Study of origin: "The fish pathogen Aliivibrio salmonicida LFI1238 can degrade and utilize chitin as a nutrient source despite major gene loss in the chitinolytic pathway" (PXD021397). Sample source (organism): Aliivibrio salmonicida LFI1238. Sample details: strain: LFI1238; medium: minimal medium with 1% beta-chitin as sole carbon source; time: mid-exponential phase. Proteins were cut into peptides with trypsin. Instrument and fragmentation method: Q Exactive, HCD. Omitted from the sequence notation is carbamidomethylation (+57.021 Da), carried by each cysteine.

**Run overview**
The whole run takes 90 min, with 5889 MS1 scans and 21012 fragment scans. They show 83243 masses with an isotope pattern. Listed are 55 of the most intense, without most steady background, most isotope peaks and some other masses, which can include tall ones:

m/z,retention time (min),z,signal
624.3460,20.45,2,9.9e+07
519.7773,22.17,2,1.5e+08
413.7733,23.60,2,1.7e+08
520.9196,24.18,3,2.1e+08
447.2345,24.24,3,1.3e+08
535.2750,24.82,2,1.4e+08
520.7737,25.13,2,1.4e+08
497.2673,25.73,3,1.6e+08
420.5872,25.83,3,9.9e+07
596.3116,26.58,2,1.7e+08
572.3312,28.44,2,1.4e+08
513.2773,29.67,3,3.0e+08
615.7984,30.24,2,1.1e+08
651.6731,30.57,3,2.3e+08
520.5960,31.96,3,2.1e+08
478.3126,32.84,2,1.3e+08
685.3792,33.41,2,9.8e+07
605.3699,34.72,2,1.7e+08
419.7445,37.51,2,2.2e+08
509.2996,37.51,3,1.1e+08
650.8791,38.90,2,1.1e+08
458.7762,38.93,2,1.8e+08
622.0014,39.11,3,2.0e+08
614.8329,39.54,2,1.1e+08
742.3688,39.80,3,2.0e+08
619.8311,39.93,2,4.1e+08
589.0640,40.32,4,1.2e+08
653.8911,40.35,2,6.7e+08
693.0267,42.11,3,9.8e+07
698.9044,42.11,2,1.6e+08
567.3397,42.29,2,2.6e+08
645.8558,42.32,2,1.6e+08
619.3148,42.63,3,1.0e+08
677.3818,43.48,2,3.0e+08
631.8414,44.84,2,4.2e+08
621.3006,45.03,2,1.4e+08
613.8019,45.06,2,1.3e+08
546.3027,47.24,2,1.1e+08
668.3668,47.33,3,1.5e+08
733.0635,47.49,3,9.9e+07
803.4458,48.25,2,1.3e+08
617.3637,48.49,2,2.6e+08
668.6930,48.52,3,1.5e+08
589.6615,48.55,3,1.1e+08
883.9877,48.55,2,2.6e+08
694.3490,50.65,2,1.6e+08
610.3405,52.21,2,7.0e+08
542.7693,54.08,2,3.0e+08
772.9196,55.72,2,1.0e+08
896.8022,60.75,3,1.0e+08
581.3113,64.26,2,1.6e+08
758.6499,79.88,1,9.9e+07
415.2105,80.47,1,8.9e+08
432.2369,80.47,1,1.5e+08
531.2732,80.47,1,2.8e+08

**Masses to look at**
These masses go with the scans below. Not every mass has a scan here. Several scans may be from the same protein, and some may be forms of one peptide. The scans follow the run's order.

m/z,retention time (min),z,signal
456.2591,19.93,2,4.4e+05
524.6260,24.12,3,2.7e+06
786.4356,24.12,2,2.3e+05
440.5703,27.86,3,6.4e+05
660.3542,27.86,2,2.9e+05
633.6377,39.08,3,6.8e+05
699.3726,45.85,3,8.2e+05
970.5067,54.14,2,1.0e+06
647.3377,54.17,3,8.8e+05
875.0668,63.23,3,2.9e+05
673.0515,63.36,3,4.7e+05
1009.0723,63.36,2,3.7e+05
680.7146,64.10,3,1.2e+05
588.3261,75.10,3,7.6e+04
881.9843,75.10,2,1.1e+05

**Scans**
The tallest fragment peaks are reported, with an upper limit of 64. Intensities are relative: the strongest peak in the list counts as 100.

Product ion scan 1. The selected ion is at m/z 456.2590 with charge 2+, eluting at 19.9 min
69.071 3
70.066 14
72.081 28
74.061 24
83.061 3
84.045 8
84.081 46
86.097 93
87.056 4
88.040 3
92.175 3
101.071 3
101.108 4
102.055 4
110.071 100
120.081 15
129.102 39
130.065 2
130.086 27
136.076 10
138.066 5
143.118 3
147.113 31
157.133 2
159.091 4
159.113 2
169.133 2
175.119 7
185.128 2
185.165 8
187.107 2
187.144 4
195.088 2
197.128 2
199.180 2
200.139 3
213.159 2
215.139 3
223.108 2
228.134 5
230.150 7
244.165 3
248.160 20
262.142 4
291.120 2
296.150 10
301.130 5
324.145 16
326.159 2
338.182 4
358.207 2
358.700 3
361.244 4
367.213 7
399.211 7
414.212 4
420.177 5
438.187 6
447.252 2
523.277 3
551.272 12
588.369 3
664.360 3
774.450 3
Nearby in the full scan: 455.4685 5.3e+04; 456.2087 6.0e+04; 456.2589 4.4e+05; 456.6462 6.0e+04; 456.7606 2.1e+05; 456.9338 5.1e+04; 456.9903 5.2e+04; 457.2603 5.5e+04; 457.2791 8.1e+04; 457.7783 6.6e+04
Leading candidate: HWNILTK - 99%
Source protein: Glutamate synthase, small subunit (VSAL_I2563, B6EKZ5)
Peak annotations:
110.071  imm(H)
86.097  imm(L/I)
84.081  imm(K-NH3)
129.102  y1-H2O
147.113  y1
130.086  y1-NH3
74.061  imm(T)
248.160  y2
324.145  b2
551.272  b4
296.150  a2
230.150  y2-H2O
438.187  b3
228.134  int NI
301.130  int WN
420.177  b3-H2O
361.244  y3
87.056  imm(N)
187.144  int LT-CO
159.091  imm(W)
414.212  int WNI
101.108  imm(K)
200.139  int NI-CO
774.450  y6
664.360  b5
523.277  a4
215.139  int LT
588.369  y5
447.252  precursor-H2O++
197.128  int LT-H2O

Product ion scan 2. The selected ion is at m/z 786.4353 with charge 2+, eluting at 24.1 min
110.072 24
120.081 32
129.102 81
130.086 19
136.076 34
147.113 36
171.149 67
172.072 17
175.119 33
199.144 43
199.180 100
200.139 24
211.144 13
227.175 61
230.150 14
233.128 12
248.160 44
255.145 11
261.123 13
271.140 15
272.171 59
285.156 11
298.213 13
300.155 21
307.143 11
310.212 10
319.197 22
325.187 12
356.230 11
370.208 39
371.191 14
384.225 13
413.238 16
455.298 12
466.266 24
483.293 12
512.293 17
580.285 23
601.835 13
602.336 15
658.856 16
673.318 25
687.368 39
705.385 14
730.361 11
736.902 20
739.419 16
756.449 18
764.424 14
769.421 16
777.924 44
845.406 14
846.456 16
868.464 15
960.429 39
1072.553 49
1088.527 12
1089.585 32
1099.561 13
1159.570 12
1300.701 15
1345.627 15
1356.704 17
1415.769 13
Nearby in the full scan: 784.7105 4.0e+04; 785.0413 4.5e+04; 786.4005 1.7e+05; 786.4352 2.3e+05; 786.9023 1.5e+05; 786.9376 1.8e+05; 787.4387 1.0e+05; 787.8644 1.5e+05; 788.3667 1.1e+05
Leading candidate: VVGNIGFEQVTRPR - 99%
Source protein: Acetyltransferase (VSAL_II0846, B6ESB3)
Peak annotations:
171.149  a2
272.171  y2
1072.553  y9-NH3
777.924  precursor-NH3++
199.144  b2
370.208  b4
687.368  y12++
175.119  y1
1089.585  y9
120.081  imm(F)
466.266  b5-NH3
736.902  y13++
756.449  y6
172.072  int GN
1356.704  y12-NH3
512.293  y4-NH3
658.856  y11++
739.419  y6-NH3
1300.701  b12
602.336  y10++ isotope
271.140  int VGN
868.464  y7-NH3
384.225  int VGNI
601.835  y10++
455.298  a5
483.293  b5
255.145  y2-NH3
285.156  int GNI
Likely also present: LLADAKDSEYFATK (2+), giving y1 147.113, b2 227.175, y2 248.160, b3 298.213, y3 319.197, b4 413.238, y7 845.406, y8 960.429, y9 1088.527, y10 1159.570, y12 1345.627

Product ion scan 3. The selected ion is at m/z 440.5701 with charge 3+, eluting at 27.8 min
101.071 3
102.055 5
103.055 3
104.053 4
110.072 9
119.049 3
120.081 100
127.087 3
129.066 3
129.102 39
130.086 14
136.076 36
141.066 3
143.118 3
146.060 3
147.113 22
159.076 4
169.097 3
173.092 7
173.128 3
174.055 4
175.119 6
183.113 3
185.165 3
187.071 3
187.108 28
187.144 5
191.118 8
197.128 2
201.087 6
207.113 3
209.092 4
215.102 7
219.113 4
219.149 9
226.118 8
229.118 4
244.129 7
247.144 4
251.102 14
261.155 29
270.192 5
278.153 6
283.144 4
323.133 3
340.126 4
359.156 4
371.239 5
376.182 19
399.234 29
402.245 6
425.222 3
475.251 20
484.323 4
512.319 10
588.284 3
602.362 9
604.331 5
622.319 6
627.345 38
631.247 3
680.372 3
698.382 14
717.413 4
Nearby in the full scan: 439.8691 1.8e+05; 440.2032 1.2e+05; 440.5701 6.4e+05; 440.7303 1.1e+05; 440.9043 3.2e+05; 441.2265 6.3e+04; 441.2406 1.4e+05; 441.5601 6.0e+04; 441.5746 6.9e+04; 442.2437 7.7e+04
Leading candidate: RIEIDAFVDNK - 99%
Source protein: Acetyltransferase (VSAL_II0846, B6ESB3)
Peak annotations:
120.081  imm(F)
129.102  y1-H2O
627.345  b5
261.155  y2
399.234  b3
187.108  int VD-CO
147.113  y1
475.251  y4
376.182  y3
130.086  y1-NH3
698.382  b6
512.319  b4
219.149  int FV-CO
191.118  b3-H2O++
215.102  int VD
244.129  y2-NH3
622.319  y5
102.055  imm(E)
270.192  b2
371.239  a3
229.118  int ID
159.076  int DA-CO
247.144  int FV
359.156  y3-NH3
219.113  int AF
484.323  a4
127.087  b2-NH3++
187.071  int DA
680.372  b6-H2O
Likely also present: DSHYQVYFMK (3+), giving y2 278.153, b3 340.126, y3 425.222, y4 588.284, b5 631.247

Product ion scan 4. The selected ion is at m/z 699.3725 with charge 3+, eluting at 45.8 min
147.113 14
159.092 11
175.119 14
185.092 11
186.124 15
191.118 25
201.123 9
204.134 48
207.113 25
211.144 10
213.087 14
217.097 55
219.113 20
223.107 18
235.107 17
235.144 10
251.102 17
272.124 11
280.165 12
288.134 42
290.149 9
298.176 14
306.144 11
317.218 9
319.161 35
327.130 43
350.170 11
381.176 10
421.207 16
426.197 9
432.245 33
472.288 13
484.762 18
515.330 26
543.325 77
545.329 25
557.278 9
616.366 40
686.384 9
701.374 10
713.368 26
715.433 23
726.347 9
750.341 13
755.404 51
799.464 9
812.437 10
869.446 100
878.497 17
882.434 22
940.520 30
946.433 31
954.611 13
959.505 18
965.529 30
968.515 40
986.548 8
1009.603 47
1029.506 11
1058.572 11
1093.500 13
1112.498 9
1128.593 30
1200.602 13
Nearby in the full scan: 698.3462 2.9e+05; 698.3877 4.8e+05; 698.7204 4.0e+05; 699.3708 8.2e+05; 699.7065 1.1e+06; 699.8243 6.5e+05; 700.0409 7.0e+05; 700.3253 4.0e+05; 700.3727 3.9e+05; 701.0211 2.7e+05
Leading candidate: RLSSVPDNVYSYVAIIDGK - 99%
Source protein: Acetyltransferase (VSAL_II0846, B6ESB3)
Peak annotations:
869.446  b8
543.325  b5
755.404  b7
204.134  y2
327.130  int PDN
616.366  y6
968.515  b9
319.161  y3
432.245  y4
965.529  y9
1128.593  y10
940.520  a9
515.330  a5
545.329  y5
715.433  y7
484.762  b9++
223.107  int YS-CO
878.497  y8
251.102  int YS
421.207  int SYVA
186.124  y2-H2O
147.113  y1
213.087  int PD
1200.602  b11-H2O
350.170  int VYS
185.092  int PD-CO
426.197  int VPDN
201.123  int LS

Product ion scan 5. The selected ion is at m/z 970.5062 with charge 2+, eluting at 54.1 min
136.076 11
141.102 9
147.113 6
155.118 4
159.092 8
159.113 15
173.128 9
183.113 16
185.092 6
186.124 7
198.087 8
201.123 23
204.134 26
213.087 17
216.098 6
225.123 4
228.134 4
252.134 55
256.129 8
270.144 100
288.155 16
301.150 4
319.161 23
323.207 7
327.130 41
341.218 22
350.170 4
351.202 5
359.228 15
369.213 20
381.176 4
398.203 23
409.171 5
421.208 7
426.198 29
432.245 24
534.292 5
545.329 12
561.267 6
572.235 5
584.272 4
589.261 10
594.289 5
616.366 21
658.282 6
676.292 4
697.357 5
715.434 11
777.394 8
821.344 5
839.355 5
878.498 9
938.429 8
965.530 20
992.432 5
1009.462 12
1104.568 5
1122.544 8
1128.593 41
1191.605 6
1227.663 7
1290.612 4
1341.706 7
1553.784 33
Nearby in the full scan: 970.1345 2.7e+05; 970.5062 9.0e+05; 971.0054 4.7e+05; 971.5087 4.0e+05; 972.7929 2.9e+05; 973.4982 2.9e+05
Relative to scan 4, this peptide measures about 156.10 Da lighter. The peaks in common include scan 4's y3, y4, y5, y6, y7, y8, y9 and y10.
Leading candidate: LSSVPDNVYSYVAIIDGK - 99%
Source protein: Acetyltransferase (VSAL_II0846, B6ESB3)
Peak annotations:
270.144  b3-H2O
1128.593  y10
327.130  int PDN
1553.784  y14
426.198  int VPDN
204.134  y2
432.245  y4
319.161  y3
201.123  b2
616.366  y6
369.213  b4-H2O
965.530  y9
213.087  int PD
183.113  b2-H2O
288.155  b3
545.329  y5
715.434  y7
136.076  imm(Y)
589.261  int PDNVY
173.128  a2
878.498  y8
777.394  y14++
1341.706  y12
186.124  y2-H2O
421.208  int SYVA
1227.663  y11
147.113  y1
185.092  int PD-CO
676.292  int PDNVYS
350.170  int VYS
301.150  y3-H2O

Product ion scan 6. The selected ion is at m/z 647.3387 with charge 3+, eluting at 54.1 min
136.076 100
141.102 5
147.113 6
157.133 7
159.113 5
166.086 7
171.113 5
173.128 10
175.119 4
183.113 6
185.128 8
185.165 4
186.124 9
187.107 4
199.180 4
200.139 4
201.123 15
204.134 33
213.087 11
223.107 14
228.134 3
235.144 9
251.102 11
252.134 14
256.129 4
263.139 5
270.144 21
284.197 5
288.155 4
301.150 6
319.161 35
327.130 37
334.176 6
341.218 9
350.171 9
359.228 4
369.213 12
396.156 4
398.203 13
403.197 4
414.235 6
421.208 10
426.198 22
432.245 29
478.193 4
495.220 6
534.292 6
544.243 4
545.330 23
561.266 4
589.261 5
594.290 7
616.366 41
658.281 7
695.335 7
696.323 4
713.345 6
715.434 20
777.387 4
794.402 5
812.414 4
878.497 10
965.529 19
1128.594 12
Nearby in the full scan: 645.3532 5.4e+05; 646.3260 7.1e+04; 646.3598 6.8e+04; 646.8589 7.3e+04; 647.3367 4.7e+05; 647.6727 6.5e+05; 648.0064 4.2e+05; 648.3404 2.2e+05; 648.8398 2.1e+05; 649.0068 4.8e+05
Same neutral mass as scan 5, in a different charge state and at about the same time. Recurring here: scan 5's y3, y4, y5, y6, y7, y8, y9 and y10.
Leading candidate: LSSVPDNVYSYVAIIDGK - 99%
Source protein: Acetyltransferase (VSAL_II0846, B6ESB3)
Peak annotations:
136.076  imm(Y)
616.366  y6
327.130  int PDN
319.161  y3
204.134  y2
432.245  y4
545.330  y5
426.198  int VPDN
270.144  b3-H2O
715.434  y7
965.529  y9
201.123  b2
223.107  int YS-CO
1128.594  y10
369.213  b4-H2O
213.087  int PD
251.102  int YS
421.208  int SYVA
878.497  y8
173.128  a2
186.124  y2-H2O
350.171  int VYS
235.144  int VY-CO
185.128  int AI
695.335  b7-H2O
157.133  int AI-CO
301.150  y3-H2O
147.113  y1
183.113  b2-H2O
713.345  b7
414.235  y4-H2O
334.176  int YVA
284.197  int VAI
263.139  int VY
794.402  b8-H2O
589.261  int PDNVY
171.113  int VA
288.155  b3
812.414  b8
696.323  b7-NH3
187.107  y2-NH3

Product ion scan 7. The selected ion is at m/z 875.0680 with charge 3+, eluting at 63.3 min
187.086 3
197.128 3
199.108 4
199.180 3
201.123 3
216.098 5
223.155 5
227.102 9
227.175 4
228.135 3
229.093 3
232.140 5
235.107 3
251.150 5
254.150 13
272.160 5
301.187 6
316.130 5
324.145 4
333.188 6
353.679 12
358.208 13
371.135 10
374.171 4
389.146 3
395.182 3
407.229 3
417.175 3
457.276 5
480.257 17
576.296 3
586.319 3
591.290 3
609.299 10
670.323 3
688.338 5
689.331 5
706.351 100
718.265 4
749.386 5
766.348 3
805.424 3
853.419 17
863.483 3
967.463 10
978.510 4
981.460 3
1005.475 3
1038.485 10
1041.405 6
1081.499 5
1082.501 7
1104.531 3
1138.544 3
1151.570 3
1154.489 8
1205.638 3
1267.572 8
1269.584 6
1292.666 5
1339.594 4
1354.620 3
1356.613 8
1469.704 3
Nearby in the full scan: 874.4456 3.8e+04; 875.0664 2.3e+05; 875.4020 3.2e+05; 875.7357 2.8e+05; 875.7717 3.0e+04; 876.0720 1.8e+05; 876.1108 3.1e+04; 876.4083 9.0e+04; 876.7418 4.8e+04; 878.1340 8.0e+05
Leading candidate: DSWEEAWHILSSTNNFPEFTGR - 99%
Source protein: Glutamate synthase, small subunit (VSAL_I2563, B6EKZ5)
Peak annotations:
706.351  y6
480.257  y4
853.419  y7
353.679  y6++
371.135  b3-H2O
609.299  y5
967.463  y8
227.102  int PE
1154.489  b9
1267.572  b10
1356.613  y12
1082.501  y9 isotope
333.188  y3
1041.405  b8
1269.584  y11
1081.499  y9
316.130  int WE
216.098  int TN
689.331  y6-NH3
688.338  y6-H2O
223.155  int HI-CO
232.140  y2
251.150  int HI
199.108  int PE-CO
1339.594  y12-NH3
227.175  int IL
324.145  int WH
374.171  int FPE
718.265  b6
229.093  int NN
395.182  int AWH
199.180  int IL-CO
1469.704  y13
417.175  int STNN
201.123  int LS
389.146  b3
591.290  y5-H2O
Likely also present: QLMTDVPYGVLLSGGLDSSITSAVAK (3+), giving y9 863.483, y10 978.510, b9 1005.475, b10 1104.531, y13 1205.638, y14 1292.666

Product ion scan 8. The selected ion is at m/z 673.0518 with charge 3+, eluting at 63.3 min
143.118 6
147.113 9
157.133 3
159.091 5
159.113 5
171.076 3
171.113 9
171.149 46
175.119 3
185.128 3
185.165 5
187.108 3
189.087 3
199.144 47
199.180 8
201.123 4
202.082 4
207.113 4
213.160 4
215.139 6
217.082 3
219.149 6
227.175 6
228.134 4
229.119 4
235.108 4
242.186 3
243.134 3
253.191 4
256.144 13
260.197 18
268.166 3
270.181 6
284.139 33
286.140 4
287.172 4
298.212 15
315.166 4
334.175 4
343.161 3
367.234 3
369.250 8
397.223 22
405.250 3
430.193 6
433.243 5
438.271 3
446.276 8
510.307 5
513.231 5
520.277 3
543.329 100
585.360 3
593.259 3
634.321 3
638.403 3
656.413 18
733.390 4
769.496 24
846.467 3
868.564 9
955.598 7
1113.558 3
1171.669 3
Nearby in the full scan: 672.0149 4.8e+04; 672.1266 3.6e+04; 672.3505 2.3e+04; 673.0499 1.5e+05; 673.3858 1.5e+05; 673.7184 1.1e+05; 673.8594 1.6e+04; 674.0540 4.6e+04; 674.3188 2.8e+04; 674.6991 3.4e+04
Leading candidate: VVVAYSGGLDTSVIIPWLK - 99%
Source protein: Argininosuccinate synthase (argG, B6EMN8)
Peak annotations:
543.329  y4
199.144  b2
171.149  a2
284.139  int PW
769.496  y6
397.223  int IPW
656.413  y5
260.197  y2
298.212  b3
256.144  int PW-CO
147.113  y1
868.564  y7
171.113  int VA
199.180  int II-CO
369.250  b4
446.276  y3
955.598  y8
270.181  int VVA
143.118  int VA-CO
227.175  int II
433.243  int VVAY
159.091  imm(W)
159.113  int SV-CO
185.165  int VI-CO
510.307  int IIPW
207.113  int AY-CO
334.175  int VAY
733.390  b8
201.123  int LD-CO
229.119  int LD
202.082  int SGG
228.134  int GGL
286.140  int GLD
315.166  int SGGL
235.108  int AY
213.160  int VI
242.186  y2-H2O
217.082  int DT
187.108  int SV
1171.669  y10
846.467  b9
343.161  int GGLD
189.087  int TS
171.076  int TS-H2O

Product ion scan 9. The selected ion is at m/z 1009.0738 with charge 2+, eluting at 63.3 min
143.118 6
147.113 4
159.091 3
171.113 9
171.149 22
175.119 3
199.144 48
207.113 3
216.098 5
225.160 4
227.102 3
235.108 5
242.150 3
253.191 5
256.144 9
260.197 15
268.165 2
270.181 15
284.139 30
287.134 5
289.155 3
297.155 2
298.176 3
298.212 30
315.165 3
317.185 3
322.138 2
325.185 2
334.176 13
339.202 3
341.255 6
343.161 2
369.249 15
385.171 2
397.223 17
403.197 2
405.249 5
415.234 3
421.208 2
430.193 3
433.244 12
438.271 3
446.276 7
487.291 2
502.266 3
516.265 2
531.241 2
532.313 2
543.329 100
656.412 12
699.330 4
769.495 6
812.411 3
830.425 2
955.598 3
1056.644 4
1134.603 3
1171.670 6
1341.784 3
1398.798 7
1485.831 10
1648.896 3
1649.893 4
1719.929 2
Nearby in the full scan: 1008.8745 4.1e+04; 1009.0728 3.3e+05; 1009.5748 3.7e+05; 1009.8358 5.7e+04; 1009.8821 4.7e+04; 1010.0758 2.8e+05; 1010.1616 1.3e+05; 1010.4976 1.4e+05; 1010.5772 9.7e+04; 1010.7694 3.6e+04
Same neutral mass as scan 8, at another charge and at about the same time. Shared peaks include scan 8's y1, y2, y3, y4, y5, y6, y8 and y10.
Leading candidate: VVVAYSGGLDTSVIIPWLK - 99%
Source protein: Argininosuccinate synthase (argG, B6EMN8)
Peak annotations:
543.329  y4
199.144  b2
298.212  b3
284.139  int PW
171.149  a2
397.223  int IPW
260.197  y2
369.249  b4
270.181  int VVA
334.176  int VAY
433.244  int VVAY
656.412  y5
1485.831  y14
256.144  int PW-CO
171.113  int VA
446.276  y3
1398.798  y13
769.495  y6
341.255  a4
1171.670  y10
143.118  int VA-CO
235.108  int AY
147.113  y1
1649.893  y15 isotope
1056.644  y9
207.113  int AY-CO
1341.784  y12
159.091  imm(W)
955.598  y8
1648.896  y15
315.165  int SGGL
343.161  int GGLD
421.208  int VAYS
532.313  b5
1719.929  y16
322.138  int AYS

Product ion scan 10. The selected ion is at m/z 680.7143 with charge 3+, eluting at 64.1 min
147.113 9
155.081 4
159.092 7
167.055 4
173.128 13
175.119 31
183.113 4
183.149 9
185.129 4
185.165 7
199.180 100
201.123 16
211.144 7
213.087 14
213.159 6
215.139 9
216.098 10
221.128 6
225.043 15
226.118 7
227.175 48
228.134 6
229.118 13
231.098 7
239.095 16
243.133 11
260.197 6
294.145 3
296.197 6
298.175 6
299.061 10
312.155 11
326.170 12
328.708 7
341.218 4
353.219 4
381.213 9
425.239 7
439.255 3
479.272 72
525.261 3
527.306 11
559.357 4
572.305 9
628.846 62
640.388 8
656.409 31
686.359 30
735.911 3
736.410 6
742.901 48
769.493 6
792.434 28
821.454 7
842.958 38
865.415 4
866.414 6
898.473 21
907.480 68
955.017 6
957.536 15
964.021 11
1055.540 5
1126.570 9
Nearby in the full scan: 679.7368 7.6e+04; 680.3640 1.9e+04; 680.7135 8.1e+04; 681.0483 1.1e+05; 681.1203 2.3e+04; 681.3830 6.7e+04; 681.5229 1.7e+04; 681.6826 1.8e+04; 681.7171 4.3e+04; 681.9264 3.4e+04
Leading candidate: LLETVLDLADNWLNVRR - 99%
Source protein: Acetyltransferase (VSAL_II0846, B6ESB3)
Peak annotations:
199.180  a2
479.272  y7++
907.480  y15++
628.846  y10++
227.175  b2
742.901  y12++
842.958  y14++
175.119  y1
686.359  y11++
792.434  y13++
898.473  y15-H2O++
201.123  int TV
957.536  y7
213.087  int ET-H2O
229.118  int LD
173.128  int TV-CO
243.133  int LE
527.306  y4-NH3
964.021  y16++
1126.570  y9-NH3
215.139  int LE-CO
572.305  y9++
640.388  y5-NH3
159.092  imm(W)
231.098  int ET
185.165  int VL-CO
213.159  int VL
228.134  int LN
955.017  y16-H2O++
1055.540  y8-NH3
185.129  int LA
183.113  int TV-H2O
439.255  b4-H2O

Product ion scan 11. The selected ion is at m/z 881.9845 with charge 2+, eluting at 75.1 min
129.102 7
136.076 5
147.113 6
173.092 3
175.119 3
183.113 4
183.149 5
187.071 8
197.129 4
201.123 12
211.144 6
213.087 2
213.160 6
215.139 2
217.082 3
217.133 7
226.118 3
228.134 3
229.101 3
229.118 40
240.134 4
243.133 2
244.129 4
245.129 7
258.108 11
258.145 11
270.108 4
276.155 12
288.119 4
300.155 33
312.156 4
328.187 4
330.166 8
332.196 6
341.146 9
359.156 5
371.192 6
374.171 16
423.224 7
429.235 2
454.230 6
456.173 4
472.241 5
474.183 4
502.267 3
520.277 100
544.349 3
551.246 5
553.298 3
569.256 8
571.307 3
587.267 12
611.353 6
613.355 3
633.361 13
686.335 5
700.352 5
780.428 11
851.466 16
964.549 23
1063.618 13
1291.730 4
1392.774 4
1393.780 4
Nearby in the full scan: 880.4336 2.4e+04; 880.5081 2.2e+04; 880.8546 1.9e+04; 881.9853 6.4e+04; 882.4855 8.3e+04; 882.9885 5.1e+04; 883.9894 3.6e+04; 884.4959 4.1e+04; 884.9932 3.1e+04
Leading candidate: IDAATDLVLAFLPFEK - 99%
Source protein: Lipid-A-disaccharide synthase (lpxB, B6EJW7)
Peak annotations:
520.277  y4
229.118  b2
300.155  b3
964.549  y8
851.466  y7
374.171  int PFE
633.361  y5
1063.618  y9
587.267  b6
276.155  y2
201.123  a2
780.428  y6
258.145  y2-H2O
258.108  int DAA
330.166  int TDL
569.256  b6-H2O
187.071  int DA
245.129  int PF
129.102  y1-H2O
217.133  int PF-CO
423.224  y3
332.196  int LAF
371.192  b4
454.230  b5-H2O
147.113  y1
213.160  int LV
211.144  int LP
359.156  int DAAT
700.352  b7
183.149  int LP-CO
472.241  b5
1393.780  y12 isotope
1291.730  y11
288.119  int ATD
244.129  int AAT
1392.774  y12
312.156  int TDL-H2O
328.187  int DLV
270.108  int ATD-H2O
502.267  y4-H2O
173.092  int AT
217.082  int TD
226.118  int AAT-H2O
429.235  int TDLV

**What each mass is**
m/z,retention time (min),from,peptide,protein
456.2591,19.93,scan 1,HWNILTK,"Glutamate synthase, small subunit (B6EKZ5)"
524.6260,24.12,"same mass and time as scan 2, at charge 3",VVGNIGFEQVTRPR,Acetyltransferase (B6ESB3)
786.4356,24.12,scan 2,VVGNIGFEQVTRPR,Acetyltransferase (B6ESB3)
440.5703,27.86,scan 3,RIEIDAFVDNK,Acetyltransferase (B6ESB3)
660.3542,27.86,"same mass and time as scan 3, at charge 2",RIEIDAFVDNK,Acetyltransferase (B6ESB3)
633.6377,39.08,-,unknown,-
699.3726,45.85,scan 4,RLSSVPDNVYSYVAIIDGK,Acetyltransferase (B6ESB3)
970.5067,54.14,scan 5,LSSVPDNVYSYVAIIDGK,Acetyltransferase (B6ESB3)
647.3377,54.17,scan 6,LSSVPDNVYSYVAIIDGK,Acetyltransferase (B6ESB3)
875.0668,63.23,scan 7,DSWEEAWHILSSTNNFPEFTGR,"Glutamate synthase, small subunit (B6EKZ5)"
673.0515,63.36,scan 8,VVVAYSGGLDTSVIIPWLK,argG
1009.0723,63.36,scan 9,VVVAYSGGLDTSVIIPWLK,argG
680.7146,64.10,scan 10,LLETVLDLADNWLNVRR,Acetyltransferase (B6ESB3)
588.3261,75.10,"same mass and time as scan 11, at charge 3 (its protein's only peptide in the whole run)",IDAATDLVLAFLPFEK,lpxB (rests on one peptide)
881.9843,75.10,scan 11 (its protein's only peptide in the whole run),IDAATDLVLAFLPFEK,lpxB (rests on one peptide)

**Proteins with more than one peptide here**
- Scans 1 and 7: 2 peptides of Glutamate synthase, small subunit (VSAL_I2563, B6EKZ5). These scans cover residues 75-96 and 349-355 of its 490 residues.
- Scans 2, 3, 4, 5, 6 and 10: 5 peptides of Acetyltransferase (VSAL_II0846, B6ESB3). These scans cover residues 46-78 and 102-128 of its 169 residues.